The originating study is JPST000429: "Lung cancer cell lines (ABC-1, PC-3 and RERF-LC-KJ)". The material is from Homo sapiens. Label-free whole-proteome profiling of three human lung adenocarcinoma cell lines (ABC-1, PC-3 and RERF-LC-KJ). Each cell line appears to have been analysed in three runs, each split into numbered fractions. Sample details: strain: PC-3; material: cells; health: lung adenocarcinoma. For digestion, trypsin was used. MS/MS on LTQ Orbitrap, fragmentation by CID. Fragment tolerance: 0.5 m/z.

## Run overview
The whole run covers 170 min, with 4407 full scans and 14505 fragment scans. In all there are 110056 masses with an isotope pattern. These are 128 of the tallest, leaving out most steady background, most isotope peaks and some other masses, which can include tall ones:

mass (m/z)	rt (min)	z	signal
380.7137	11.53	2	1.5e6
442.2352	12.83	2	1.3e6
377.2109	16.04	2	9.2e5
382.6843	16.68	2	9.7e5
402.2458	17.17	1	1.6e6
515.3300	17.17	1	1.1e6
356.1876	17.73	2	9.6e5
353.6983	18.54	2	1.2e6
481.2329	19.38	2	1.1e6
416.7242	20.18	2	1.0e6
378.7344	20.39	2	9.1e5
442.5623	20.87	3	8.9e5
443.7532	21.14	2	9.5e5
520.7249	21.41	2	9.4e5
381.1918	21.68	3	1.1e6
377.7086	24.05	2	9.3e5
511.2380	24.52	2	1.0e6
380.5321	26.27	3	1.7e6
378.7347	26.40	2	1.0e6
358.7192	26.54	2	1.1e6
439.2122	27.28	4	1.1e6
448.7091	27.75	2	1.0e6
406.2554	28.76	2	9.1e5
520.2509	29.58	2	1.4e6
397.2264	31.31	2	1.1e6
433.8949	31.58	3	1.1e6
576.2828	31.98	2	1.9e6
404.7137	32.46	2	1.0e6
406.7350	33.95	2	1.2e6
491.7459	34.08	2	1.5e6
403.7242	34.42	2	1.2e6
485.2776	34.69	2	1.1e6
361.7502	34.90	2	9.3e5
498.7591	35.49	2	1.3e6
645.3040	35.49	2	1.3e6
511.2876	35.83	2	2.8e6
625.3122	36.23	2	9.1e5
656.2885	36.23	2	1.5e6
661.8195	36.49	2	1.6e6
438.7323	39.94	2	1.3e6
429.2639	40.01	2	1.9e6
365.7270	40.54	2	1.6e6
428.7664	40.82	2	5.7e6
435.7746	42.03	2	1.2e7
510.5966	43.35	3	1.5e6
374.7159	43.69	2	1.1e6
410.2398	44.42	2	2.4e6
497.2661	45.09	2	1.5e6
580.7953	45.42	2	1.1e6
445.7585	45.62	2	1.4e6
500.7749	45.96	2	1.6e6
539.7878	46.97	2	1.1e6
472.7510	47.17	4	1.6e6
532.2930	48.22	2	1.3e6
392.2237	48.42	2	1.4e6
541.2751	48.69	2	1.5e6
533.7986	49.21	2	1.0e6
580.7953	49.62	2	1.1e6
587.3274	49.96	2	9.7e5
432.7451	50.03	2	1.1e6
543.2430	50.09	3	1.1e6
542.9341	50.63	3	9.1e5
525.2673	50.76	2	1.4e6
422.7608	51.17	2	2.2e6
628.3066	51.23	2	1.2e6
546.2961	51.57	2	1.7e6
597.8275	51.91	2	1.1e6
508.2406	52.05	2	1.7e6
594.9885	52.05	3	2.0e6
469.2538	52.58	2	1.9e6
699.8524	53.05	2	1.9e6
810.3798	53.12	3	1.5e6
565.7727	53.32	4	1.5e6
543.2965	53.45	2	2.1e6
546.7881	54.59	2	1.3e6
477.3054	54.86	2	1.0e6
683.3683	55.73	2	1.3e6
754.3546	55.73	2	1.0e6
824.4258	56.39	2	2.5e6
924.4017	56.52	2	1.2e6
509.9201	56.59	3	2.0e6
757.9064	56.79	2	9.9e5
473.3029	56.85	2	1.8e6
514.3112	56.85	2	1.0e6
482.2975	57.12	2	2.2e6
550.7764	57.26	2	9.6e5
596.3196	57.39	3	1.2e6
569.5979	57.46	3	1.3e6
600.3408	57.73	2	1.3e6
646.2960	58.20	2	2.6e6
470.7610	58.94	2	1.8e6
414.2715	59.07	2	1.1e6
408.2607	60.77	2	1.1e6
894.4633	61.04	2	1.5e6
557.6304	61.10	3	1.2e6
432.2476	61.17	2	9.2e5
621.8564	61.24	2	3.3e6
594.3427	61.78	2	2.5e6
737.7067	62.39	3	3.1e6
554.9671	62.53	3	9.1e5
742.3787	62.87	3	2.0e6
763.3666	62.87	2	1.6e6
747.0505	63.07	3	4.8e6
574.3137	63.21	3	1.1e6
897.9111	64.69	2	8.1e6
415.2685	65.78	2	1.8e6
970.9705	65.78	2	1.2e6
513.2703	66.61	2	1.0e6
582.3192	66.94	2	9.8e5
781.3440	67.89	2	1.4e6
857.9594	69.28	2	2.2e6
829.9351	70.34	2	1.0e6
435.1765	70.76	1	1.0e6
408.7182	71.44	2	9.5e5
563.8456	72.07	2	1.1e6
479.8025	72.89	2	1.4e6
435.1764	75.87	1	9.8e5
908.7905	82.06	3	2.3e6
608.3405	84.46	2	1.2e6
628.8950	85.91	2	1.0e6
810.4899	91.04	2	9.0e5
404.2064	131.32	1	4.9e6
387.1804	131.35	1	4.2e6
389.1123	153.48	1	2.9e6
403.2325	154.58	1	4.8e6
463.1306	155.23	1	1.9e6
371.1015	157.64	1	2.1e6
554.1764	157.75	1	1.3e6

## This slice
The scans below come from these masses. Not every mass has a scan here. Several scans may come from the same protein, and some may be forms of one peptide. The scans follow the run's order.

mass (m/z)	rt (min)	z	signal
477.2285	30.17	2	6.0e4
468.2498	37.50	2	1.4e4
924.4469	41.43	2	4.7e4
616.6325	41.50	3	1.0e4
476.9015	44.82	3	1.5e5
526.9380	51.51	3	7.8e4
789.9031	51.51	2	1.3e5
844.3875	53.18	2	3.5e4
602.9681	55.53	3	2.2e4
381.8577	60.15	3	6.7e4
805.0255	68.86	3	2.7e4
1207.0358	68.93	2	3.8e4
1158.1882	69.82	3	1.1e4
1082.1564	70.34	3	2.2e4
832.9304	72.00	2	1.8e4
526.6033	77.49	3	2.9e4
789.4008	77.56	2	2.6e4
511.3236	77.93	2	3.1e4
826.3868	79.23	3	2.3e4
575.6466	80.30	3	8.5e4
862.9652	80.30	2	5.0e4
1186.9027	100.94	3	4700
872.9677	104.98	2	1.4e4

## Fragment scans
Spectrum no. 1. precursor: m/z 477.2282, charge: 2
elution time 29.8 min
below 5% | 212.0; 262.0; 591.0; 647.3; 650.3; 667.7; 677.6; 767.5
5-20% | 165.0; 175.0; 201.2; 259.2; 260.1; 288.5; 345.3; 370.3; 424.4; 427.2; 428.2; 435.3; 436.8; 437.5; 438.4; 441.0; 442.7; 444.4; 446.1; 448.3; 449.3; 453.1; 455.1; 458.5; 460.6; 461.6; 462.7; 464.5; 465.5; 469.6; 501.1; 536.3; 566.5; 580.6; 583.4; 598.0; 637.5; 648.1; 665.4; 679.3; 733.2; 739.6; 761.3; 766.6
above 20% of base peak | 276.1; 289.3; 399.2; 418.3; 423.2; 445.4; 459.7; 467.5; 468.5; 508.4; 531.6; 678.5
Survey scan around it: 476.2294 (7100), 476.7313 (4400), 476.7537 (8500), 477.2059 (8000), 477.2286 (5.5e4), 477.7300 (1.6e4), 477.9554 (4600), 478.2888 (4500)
Ion assignments: 175.0 [y1 +R]; 276.1 [y2 +T]; 423.2 [y3 +F]; 536.3 [y4 +L]; 665.4 [y5 +E]; 289.3 [b2 +NC[+71.0371]]; 418.3 [b3 +E]; 531.6 [b4 +L]; 678.5 [b5 +F]; 468.5 [prec-H2O^2]
Assignment: NC[+71.0371]ELFTR
Match probability: 0.90
Source protein: Coagulation factor X (F10, P00742)

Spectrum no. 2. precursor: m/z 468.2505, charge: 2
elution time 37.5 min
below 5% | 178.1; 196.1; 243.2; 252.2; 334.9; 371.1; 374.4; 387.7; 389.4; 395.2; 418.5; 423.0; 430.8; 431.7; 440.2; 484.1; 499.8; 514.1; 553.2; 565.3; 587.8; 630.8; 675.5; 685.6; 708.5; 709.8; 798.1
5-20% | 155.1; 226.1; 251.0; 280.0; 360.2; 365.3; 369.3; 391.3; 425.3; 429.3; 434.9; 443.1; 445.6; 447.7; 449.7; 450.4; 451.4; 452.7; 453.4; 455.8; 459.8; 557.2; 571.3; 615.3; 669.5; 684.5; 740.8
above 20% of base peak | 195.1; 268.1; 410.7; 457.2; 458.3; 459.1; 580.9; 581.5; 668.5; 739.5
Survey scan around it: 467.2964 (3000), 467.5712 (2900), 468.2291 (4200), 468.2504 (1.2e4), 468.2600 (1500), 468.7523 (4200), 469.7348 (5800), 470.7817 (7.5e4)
Ion assignments: 371.1 [y3 +SQH]; 571.3 [y5 +LS]; 668.5 [y6 +P]; 155.1 [b2 +GP]; 268.1 [b3 +L]; 365.3 [b4 +P]; 565.3 [b6 +LS]; 459.1 [prec-H2O^2]; 669.5 [y6 iso1]
Assignment: GPLPLSSQH
Match probability: 0.99
Source protein: Matrin-3 (MATR3, P43243)

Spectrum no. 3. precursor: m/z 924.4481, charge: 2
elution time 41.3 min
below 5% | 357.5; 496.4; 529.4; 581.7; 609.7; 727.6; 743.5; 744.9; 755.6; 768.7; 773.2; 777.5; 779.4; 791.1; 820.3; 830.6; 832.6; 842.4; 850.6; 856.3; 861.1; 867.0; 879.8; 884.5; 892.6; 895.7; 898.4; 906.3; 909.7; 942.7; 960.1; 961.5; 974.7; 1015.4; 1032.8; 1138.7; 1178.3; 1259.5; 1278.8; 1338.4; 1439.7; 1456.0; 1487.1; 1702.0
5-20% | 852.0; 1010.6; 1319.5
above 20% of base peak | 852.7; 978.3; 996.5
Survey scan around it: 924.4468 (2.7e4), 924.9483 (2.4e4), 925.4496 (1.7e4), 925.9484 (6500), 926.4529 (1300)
Ion assignments: 529.4 [y5]; 755.6 [y7 +PE]; 852.7 [y8 +P]; 1010.6 [y10 +SA]; 1138.7 [y11 +Q]; 830.6 [y15^2]; 996.5 [b9]; 1319.5 [b12 +PPE]; 820.3 [b7-H2O]; 978.3 [b9-H2O]
Assignment: TSM[+15.9949]C[+71.0371]SIQSAPPEPATLK
Match probability: 0.90
Source protein: Calpastatin (CAST, P20810)

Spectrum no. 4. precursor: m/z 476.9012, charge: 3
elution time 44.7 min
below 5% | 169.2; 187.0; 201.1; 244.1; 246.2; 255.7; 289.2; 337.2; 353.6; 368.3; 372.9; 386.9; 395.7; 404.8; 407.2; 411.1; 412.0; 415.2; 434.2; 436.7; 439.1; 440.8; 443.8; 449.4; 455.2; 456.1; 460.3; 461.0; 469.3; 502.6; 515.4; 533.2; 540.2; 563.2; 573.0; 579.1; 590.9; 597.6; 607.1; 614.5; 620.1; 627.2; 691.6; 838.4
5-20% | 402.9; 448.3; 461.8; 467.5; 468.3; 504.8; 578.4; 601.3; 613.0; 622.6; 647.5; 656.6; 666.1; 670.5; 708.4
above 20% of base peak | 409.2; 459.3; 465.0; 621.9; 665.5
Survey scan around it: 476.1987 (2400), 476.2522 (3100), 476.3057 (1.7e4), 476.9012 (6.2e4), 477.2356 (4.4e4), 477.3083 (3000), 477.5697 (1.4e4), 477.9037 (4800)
Ion assignments: none made
Assignment: no reliable match

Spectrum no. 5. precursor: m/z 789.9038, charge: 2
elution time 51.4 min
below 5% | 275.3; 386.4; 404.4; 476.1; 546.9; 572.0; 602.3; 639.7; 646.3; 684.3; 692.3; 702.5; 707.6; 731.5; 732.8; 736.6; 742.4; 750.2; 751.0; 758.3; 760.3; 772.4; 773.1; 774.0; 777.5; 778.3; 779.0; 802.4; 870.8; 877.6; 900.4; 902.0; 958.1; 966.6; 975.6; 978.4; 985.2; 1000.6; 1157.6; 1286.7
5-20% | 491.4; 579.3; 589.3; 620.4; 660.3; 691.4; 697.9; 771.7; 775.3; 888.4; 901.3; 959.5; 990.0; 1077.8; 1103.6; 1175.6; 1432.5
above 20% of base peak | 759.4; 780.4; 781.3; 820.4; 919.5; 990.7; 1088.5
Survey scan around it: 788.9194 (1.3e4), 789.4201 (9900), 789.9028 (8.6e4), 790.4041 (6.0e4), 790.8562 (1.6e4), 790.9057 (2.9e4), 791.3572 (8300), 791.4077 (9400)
Ion assignments: 275.3 [y2 +QK]; 404.4 [y3 +E]; 491.4 [y4 +S]; 620.4 [y5 +E]; 691.4 [y6 +A]; 820.4 [y7 +E]; 919.5 [y8 +V]; 990.7 [y9 +A]; 1103.6 [y10 +L]; 697.9 [y12^2 +YQ]; 476.1 [b4]; 589.3 [b5 +L]; 660.3 [b6 +A]; 759.4 [b7 +V]; 888.4 [b8 +E]; 959.5 [b9 +A]; 1088.5 [b10 +E]; 1175.6 [b11 +S]; 1432.5 [b13 +EQ]; 602.3 [y5-H2O]; 802.4 [y7-H2O]; 901.3 [y8-H2O]; 742.4 [b7-NH3]; 1157.6 [b11-H2O]; 1286.7 [b12-H2O]; 731.5 [a7]; 692.3 [y6 iso1]; 760.3 [b7 iso1]
Assignment: IAYQLAVEAESEQK
Match probability: 0.99
Source protein: Coatomer subunit beta' (COPB2, P35606)

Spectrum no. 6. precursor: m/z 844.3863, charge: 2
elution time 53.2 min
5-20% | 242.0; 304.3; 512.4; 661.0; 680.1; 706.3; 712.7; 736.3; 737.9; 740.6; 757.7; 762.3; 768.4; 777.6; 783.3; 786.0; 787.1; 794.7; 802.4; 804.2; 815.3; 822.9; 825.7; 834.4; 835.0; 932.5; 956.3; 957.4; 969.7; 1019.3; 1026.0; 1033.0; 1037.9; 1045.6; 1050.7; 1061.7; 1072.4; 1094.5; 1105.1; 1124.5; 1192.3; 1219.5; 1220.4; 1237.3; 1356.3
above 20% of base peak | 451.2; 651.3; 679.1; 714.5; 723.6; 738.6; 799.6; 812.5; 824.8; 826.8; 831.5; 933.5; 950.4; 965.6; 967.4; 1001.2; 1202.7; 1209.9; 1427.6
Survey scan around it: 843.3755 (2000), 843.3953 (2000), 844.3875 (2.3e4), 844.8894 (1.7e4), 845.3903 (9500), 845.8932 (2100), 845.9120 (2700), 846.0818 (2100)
Ion assignments: 451.2 [y3 +M[Oxidation]ER]; 651.3 [y5 +SI]; 738.6 [y6 +S]; 965.6 [y8 +NL]; 1094.5 [y9 +E]; 679.1 [y11^2 +M[Oxidation]D]; 1427.6 [y12 +A]; 714.5 [y12^2]; 950.4 [b8]; 1124.5 [b10 +SS]; 834.4 [y7-NH3]; 932.5 [b8-H2O]; 933.5 [b8-NH3]; 1219.5 [b11-H2O]; 304.3 [y2 or a3]; 1220.4 [b11-H2O iso1]
Assignment: IFAM[Oxidation]DENLSSIM[Oxidation]ER
Match probability: 0.99
Source protein: Ubiquitin carboxyl-terminal hydrolase 15 (USP15, Q9Y4E8)

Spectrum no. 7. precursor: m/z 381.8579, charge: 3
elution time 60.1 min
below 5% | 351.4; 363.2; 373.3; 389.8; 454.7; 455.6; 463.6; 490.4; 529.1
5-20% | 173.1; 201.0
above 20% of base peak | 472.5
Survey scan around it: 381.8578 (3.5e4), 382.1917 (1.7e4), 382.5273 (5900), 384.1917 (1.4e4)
Ion assignments: 472.5 [y9^2]; 201.0 [b2 +[Acetyl]-SA]; 529.1 [b6]; 363.2 [y7-H2O^2]; 173.1 [a2]
Assignment: [Acetyl]-SAAEAGGVFHR
Match probability: 0.30
Source protein: Serine/threonine-protein phosphatase CPPED1 (CPPED1, Q9BRF8), if the peptide is right

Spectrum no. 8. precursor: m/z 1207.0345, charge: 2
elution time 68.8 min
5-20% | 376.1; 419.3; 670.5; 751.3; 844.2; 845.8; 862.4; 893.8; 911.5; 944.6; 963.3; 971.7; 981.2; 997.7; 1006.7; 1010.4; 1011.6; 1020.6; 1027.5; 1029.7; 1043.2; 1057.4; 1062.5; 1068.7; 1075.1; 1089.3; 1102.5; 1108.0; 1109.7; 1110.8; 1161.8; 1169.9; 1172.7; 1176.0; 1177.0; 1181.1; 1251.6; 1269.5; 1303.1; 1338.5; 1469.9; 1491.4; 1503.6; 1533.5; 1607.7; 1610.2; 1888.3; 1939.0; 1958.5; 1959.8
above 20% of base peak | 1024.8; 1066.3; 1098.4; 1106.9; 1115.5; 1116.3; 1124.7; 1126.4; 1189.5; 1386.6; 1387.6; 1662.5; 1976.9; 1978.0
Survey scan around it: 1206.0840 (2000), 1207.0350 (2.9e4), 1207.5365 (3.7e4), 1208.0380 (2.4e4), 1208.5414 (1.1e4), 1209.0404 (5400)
Ion assignments: 751.3 [y7]; 1027.5 [y9 +FE]; 1126.4 [y10 +V]; 1607.7 [y15]; 1068.7 [y19^2]; 1386.6 [b12]; 1533.5 [b13 +F]; 1662.5 [b14 +E]; 1976.9 [b17 +NTV]; 1075.1 [b19^2 +AT]; 419.3 [y4-H2O]; 862.4 [y8-H2O]; 1010.4 [y9-NH3]; 1503.6 [y14-NH3]; 963.3 [b8-NH3]; 1269.5 [b11-H2O]; 1959.8 [b17-NH3]; 1115.5 [b20-H2O^2]; 1124.7 [b20^2 or b10]; 1011.6 [y9-NH3 iso1]; 1387.6 [b12 iso1]; 1978.0 [b17 iso1]
Assignment: YNYHLDSSGSYVFENTVATVM[Oxidation]
Match probability: 0.99
Source protein: Alanine--tRNA ligase, cytoplasmic (AARS1, P49588)

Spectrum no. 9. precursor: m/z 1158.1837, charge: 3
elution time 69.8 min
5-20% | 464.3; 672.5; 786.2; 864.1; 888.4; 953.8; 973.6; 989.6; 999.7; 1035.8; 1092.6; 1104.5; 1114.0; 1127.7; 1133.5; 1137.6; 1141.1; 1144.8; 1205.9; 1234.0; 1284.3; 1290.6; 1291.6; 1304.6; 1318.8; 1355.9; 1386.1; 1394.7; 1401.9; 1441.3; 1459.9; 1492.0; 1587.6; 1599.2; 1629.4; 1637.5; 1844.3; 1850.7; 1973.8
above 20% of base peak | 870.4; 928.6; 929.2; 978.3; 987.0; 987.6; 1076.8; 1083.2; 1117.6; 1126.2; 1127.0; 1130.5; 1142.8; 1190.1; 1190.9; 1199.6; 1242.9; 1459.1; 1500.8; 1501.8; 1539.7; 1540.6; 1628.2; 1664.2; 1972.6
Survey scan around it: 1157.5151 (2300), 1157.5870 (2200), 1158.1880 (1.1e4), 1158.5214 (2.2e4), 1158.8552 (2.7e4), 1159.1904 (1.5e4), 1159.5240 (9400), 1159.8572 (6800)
Ion assignments: 672.5 [y6]; 888.4 [y8 +SE]; 989.6 [y9 +T]; 1076.8 [y10 +S]; 1290.6 [y12 +TI]; 1500.8 [y14 +PI]; 1540.6 [y28^2]; 987.0 [b17^2]; 1035.8 [b18^2 +P]; 1142.8 [b20^2 +IT]; 1242.9 [b22^2 +IS]; 1459.1 [b26^2]; 1628.2 [b29^2 +PNQ]; 1664.2 [b30^2 +A]; 870.4 [y8-H2O]; 1539.7 [b14-NH3]; 928.6 [b16-H2O^2]; 978.3 [b17-H2O^2]; 1083.2 [b19-H2O^2]; 1234.0 [b22-H2O^2]; 1284.3 [b23-H2O^2]; 1190.1 [b21-H2O^2 or y11]; 1501.8 [y14 iso1]
Assignment: FC[+71.0371]AGGSYVGEDC[+71.0371]PQWMVPITISTSEDPNQAK
Match probability: 0.90
Source protein: Puromycin-sensitive aminopeptidase (NPEPPS, P55786)

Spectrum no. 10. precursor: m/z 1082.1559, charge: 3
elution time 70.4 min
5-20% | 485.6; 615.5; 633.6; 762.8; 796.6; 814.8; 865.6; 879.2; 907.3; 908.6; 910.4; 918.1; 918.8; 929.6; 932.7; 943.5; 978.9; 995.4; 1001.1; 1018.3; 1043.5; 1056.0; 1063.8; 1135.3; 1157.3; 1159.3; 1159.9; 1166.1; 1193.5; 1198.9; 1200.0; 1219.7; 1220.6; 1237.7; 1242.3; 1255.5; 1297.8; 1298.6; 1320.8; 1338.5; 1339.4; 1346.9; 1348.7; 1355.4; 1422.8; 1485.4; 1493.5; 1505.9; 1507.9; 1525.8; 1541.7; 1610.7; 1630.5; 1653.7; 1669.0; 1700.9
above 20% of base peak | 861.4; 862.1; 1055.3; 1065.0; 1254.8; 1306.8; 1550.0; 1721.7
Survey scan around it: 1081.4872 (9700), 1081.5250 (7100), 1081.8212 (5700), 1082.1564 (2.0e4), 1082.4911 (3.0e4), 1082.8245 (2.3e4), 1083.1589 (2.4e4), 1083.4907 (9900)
Ion assignments: 633.6 [y5]; 932.7 [y8 +GNQ]; 1159.9 [y10 +LN]; 796.6 [y14^2]; 910.4 [y16^2 +VQ]; 1018.3 [y18^2 +SE]; 1135.3 [y20^2 +SF]; 615.5 [b6]; 1063.8 [b10]; 1297.8 [b12 +FS]; 929.6 [b17^2]; 1043.5 [b19^2 +VE]; 1157.3 [b21^2 +LN]; 1306.8 [b24^2 +GNQ]; 1355.4 [b25^2 +P]; 1493.5 [b27^2 +M[Oxidation]E]; 1550.0 [b28^2 +I]; 1507.9 [b14-H2O]
Assignment: HGFESGDFVSFSEVQGM[Oxidation]VELNGNQPM[Oxidation]EIK
Match probability: 0.99
Source protein: Ubiquitin-like modifier-activating enzyme 1 (UBA1, P22314)

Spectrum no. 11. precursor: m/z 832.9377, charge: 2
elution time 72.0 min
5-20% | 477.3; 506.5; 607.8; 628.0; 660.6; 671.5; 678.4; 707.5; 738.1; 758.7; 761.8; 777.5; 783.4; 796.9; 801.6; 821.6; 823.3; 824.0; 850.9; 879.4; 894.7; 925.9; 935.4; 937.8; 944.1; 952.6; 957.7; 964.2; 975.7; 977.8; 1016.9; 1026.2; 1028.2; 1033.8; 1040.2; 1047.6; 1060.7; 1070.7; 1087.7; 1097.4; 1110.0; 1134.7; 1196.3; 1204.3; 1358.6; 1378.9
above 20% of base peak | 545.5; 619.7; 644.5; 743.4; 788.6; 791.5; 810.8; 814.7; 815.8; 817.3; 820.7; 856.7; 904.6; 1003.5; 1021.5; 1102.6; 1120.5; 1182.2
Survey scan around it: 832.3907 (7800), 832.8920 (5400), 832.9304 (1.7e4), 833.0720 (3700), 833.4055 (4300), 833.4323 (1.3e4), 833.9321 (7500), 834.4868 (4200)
Ion assignments: 545.5 [y5]; 644.5 [y6 +V]; 743.4 [y7 +V]; 856.7 [y8 +I]; 1070.7 [y10 +TL]; 1021.5 [b9]; 1120.5 [b10 +V]; 952.6 [y9-NH3]; 678.4 [b6-H2O]; 791.5 [b7-H2O]; 1003.5 [b9-H2O]; 1102.6 [b10-H2O]; 824.0 [prec-H2O^2]
Assignment: C[+71.0371]DFTGTLIVVPDVSK
Match probability: 0.90
Source protein: DNA replication licensing factor MCM6 (MCM6, Q14566)

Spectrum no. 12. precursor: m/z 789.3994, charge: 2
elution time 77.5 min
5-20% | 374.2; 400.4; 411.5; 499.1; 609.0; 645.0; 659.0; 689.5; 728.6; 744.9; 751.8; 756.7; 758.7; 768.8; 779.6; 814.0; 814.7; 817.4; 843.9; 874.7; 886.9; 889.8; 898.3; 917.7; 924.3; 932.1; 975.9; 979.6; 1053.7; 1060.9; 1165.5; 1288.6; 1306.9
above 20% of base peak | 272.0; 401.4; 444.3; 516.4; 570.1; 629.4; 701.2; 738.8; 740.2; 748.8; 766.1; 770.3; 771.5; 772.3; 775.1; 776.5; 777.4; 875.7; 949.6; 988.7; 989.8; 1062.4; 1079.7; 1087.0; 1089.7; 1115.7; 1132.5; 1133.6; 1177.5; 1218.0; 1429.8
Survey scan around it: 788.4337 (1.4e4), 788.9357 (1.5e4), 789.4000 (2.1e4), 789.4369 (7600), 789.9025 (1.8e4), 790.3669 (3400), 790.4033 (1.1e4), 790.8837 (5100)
Ion assignments: 949.6 [y8]; 1062.4 [y9 +L]; 1177.5 [y10 +D]; 1306.9 [y11 +E]; 272.0 [b2 +DR]; 401.4 [b3 +E]; 516.4 [b4 +D]; 629.4 [b5 +L]; 728.6 [b6 +V]; 988.7 [b8 +PY]; 1089.7 [b9 +T]; 1288.6 [y11-H2O]
Assignment: DREDLVPYTGEKR
Match probability: 0.99
Source protein: Tropomodulin-1 (TMOD1, P28289)

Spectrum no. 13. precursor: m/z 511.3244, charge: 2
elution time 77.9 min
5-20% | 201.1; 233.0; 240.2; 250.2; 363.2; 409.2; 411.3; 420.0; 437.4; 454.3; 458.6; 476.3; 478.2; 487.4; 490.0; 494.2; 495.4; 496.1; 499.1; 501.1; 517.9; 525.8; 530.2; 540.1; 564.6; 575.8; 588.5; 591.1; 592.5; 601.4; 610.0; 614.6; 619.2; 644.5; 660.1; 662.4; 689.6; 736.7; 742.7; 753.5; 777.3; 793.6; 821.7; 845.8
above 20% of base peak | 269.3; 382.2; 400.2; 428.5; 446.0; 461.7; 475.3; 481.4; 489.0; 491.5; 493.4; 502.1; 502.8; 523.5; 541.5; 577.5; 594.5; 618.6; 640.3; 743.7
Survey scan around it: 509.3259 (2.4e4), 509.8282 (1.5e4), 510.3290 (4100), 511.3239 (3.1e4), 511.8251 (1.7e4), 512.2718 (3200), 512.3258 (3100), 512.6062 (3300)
Ion assignments: 269.3 [y2 +HL]; 382.2 [y3 +L]; 481.4 [y4 +V]; 594.5 [y5 +I]; 821.7 [y7 +NL]; 201.1 [b2 +IS]; 428.5 [b4 +NL]; 541.5 [b5 +I]; 753.5 [b7 +VL]; 523.5 [b5-H2O]; 411.3 [b4-NH3 or y7^2]; 502.1 [prec-H2O^2]
Assignment: ISNLIVLHL
Match probability: 0.50
Other possibilities: ISNLLVLHL [0.50]
Source protein: DNA replication licensing factor MCM6 (MCM6, Q14566) (or a close relative)

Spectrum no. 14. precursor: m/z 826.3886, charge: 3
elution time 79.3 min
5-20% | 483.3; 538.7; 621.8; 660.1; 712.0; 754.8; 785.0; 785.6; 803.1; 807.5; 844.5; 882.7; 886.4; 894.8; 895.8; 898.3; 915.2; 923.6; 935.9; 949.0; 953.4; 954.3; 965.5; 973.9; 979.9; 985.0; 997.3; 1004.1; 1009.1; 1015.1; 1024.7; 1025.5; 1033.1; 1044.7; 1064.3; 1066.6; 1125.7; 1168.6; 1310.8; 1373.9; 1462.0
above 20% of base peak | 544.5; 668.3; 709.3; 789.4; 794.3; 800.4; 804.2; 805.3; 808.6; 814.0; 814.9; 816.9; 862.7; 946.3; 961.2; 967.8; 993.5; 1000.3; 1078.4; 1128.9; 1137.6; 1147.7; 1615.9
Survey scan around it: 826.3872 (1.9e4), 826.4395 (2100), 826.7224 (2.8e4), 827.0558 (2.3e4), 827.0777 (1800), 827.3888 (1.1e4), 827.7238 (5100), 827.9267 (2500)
Ion assignments: 544.5 [y6]; 862.7 [y9 +C[+71.0371]GS]; 965.5 [b10]; 1078.4 [b11 +L]; 1615.9 [b16]; 808.6 [b16^2]; 895.8 [b17^2 +C[+71.0371]]; 967.8 [b19^2 +GS]; 1066.6 [b21^2 +PT]; 1137.6 [b23^2 +AA]; 844.5 [y9-H2O]; 1147.7 [b12-H2O]; 915.2 [b18-H2O^2]
Assignment: PIGPDDAIDALSSDFTC[+71.0371]GSPTAAGK
Match probability: 0.60
Source protein: Calpastatin (CAST, P20810), if the peptide is right

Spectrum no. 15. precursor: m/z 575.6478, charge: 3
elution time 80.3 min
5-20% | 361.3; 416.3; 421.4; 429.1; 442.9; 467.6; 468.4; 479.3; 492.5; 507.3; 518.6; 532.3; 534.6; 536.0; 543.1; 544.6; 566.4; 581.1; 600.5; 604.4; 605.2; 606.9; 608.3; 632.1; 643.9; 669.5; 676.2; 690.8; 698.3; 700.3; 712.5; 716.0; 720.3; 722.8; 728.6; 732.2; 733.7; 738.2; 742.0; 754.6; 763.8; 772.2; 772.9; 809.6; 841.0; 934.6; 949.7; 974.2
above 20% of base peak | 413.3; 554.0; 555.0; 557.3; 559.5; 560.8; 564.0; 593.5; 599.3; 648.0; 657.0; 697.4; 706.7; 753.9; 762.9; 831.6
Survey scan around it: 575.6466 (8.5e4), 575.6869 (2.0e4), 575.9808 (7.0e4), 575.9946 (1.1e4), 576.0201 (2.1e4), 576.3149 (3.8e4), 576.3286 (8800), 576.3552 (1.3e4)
Ion assignments: 492.5 [y4]; 593.5 [y5 +T]; 361.3 [y6^2 +Q]; 442.9 [y7^2 +Y]; 507.3 [y8^2 +E]; 564.0 [y9^2 +L]; 657.0 [y11^2 +SV]; 706.7 [y12^2 +V]; 762.9 [y13^2 +L]; 413.3 [b4]; 599.3 [b6 +SV]; 712.5 [b7 +L]; 643.9 [b12-H2O^2]; 421.4 [y3 or b8^2]
Assignment: SLLVSVLEYQTAVM[Oxidation]R
Match probability: 0.99
Source protein: Coatomer subunit beta' (COPB2, P35606)

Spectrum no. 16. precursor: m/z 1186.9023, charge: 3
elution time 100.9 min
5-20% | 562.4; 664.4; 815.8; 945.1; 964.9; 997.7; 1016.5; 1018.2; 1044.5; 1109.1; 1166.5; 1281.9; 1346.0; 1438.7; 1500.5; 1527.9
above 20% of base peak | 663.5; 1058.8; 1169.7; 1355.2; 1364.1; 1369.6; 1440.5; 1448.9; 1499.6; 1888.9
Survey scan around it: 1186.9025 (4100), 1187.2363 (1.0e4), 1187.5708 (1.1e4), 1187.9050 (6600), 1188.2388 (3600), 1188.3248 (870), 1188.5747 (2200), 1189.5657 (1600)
Ion assignments: 562.4 [y5]; 663.5 [y6 +T]; 1016.5 [y19^2]; 1888.9 [b17]; 945.1 [b17^2]; 1058.8 [b19^2 +NL]; 1364.1 [b24^2]; 1448.9 [b26^2 +GL]; 1499.6 [b27^2 +T]; 1527.9 [b28^2 +G]; 664.4 [y6 iso1]
Assignment: TFDVNNPLHLDYVM[Oxidation]AAANLFAQTYGLTGSQDR
Match probability: 0.90
Source protein: Ubiquitin-like modifier-activating enzyme 1 (UBA1, P22314)

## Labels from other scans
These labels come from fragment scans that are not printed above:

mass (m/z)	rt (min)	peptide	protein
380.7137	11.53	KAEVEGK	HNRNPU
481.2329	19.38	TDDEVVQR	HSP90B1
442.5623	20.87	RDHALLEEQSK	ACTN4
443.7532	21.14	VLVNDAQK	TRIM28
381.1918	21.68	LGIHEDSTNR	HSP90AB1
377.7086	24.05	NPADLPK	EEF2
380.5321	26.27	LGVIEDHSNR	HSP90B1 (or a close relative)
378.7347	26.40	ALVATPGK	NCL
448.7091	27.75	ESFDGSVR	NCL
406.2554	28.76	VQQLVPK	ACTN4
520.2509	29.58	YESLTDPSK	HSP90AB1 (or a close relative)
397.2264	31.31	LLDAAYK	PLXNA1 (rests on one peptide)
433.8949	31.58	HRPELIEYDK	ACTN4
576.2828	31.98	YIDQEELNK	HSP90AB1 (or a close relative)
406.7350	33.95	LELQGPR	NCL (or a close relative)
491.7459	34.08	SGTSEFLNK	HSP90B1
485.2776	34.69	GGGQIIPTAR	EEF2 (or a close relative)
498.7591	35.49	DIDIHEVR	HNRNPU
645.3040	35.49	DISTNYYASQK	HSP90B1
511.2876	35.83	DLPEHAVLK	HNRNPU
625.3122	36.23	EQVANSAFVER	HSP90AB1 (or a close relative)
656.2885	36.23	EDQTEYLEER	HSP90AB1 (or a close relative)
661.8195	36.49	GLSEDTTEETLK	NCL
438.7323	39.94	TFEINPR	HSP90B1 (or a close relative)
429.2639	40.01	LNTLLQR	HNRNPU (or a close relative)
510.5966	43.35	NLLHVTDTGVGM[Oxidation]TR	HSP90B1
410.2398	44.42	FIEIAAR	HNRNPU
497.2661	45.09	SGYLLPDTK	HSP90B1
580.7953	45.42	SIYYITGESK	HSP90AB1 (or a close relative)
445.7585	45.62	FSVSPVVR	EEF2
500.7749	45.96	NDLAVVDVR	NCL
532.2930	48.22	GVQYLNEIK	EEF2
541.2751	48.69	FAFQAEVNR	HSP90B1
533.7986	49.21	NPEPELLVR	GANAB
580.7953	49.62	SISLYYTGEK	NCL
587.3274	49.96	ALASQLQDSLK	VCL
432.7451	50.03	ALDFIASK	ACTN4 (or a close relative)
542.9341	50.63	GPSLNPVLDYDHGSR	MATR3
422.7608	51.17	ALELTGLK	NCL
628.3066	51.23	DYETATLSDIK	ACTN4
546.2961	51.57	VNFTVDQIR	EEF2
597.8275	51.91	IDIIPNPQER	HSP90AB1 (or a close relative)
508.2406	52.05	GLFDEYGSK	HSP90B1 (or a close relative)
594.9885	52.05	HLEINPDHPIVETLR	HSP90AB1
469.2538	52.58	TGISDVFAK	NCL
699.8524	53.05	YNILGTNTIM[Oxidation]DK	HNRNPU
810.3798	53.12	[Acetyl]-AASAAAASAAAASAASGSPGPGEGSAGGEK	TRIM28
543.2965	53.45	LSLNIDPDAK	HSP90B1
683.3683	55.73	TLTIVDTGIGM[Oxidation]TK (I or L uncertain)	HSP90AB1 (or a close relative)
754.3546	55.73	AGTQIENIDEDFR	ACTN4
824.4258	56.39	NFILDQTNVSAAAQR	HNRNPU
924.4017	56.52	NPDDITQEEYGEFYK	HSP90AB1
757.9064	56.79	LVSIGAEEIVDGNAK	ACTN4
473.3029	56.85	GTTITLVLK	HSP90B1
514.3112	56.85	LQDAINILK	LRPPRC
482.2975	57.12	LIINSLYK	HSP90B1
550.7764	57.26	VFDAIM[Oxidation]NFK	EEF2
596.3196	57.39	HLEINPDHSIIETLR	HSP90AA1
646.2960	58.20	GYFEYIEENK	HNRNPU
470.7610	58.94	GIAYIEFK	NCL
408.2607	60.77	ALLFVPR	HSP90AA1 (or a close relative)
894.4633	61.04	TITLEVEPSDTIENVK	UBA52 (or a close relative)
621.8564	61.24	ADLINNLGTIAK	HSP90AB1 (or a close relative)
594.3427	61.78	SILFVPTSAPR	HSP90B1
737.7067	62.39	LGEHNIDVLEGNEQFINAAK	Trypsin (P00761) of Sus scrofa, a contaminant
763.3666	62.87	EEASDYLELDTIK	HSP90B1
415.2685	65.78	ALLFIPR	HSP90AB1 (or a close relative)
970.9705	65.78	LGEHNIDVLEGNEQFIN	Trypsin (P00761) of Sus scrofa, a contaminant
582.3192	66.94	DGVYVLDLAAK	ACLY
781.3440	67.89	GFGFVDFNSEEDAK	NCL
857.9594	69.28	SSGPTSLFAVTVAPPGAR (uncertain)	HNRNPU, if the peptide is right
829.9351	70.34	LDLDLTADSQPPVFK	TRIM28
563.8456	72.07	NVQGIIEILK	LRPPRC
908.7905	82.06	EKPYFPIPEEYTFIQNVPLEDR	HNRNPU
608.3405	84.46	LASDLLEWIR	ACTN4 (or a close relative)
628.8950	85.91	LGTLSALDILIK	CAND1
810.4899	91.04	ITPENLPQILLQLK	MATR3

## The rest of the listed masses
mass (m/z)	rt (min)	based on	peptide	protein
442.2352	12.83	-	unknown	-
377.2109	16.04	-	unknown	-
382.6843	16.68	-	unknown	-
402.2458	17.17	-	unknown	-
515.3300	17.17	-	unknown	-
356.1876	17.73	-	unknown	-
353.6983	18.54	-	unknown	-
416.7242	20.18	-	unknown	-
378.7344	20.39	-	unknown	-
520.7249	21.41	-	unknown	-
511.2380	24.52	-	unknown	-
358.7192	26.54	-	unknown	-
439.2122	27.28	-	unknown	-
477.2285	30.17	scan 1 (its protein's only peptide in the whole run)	NC[+71.0371]ELFTR	F10 (rests on one peptide)
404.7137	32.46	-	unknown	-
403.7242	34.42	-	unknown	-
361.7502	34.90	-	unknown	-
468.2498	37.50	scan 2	GPLPLSSQH	MATR3
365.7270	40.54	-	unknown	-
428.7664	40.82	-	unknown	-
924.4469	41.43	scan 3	TSM[+15.9949]C[+71.0371]SIQSAPPEPATLK	CAST
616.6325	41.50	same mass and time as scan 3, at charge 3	TSM[+15.9949]C[+71.0371]SIQSAPPEPATLK	CAST
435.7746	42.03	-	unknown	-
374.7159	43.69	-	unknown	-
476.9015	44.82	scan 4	unknown	-
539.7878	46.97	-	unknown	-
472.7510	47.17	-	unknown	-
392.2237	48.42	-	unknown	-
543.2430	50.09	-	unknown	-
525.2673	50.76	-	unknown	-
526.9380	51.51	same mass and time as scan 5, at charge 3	IAYQLAVEAESEQK	COPB2
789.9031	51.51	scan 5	IAYQLAVEAESEQK	COPB2
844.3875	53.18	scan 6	IFAM[Oxidation]DENLSSIM[Oxidation]ER	USP15
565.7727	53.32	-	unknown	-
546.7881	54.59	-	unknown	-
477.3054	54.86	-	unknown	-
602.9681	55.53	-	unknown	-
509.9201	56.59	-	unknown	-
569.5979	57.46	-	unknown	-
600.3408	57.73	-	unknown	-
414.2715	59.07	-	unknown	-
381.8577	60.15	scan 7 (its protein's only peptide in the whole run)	[Acetyl]-SAAEAGGVFHR (only a guess)	CPPED1, if the peptide is right (rests on one peptide)
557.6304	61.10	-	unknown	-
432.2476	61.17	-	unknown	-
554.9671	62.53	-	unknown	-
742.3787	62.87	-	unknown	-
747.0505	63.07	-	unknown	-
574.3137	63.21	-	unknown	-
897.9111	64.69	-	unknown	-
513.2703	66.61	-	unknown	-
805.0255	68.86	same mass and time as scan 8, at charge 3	YNYHLDSSGSYVFENTVATVM[Oxidation]	AARS1
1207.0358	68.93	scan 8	YNYHLDSSGSYVFENTVATVM[Oxidation]	AARS1
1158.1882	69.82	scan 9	FC[+71.0371]AGGSYVGEDC[+71.0371]PQWMVPITISTSEDPNQAK	NPEPPS
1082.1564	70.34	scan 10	HGFESGDFVSFSEVQGM[Oxidation]VELNGNQPM[Oxidation]EIK	UBA1
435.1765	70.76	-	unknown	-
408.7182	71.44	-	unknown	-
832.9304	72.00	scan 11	C[+71.0371]DFTGTLIVVPDVSK	MCM6
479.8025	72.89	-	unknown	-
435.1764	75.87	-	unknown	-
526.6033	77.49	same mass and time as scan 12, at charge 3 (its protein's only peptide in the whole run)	DREDLVPYTGEKR	TMOD1 (rests on one peptide)
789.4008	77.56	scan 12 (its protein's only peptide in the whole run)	DREDLVPYTGEKR	TMOD1 (rests on one peptide)
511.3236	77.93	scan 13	ISNLIVLHL (I or L uncertain)	MCM6 (or a close relative)
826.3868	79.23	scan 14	PIGPDDAIDALSSDFTC[+71.0371]GSPTAAGK (uncertain)	CAST, if the peptide is right
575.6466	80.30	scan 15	SLLVSVLEYQTAVM[Oxidation]R	COPB2
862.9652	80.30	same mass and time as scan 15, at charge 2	SLLVSVLEYQTAVM[Oxidation]R	COPB2
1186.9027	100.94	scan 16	TFDVNNPLHLDYVM[Oxidation]AAANLFAQTYGLTGSQDR	UBA1
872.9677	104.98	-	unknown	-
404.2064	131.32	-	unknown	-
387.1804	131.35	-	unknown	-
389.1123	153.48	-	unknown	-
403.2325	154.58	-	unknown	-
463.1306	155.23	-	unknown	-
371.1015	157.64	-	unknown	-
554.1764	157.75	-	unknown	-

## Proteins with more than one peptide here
- Scans 5 and 15: 2 peptides of Coatomer subunit beta' (COPB2, P35606). These scans cover residues 586-600 and 656-669 of its 906 residues.
- Scans 10 and 16: 2 peptides of Ubiquitin-like modifier-activating enzyme 1 (UBA1, P22314). These scans cover residues 240-268 and 753-784 of its 1058 residues.
- Scans 11 and 13: 2 peptides of DNA replication licensing factor MCM6 (MCM6, Q14566). These scans cover residues 242-256 and 723-731 of its 821 residues. 1 of the peptides could also come from a close relative.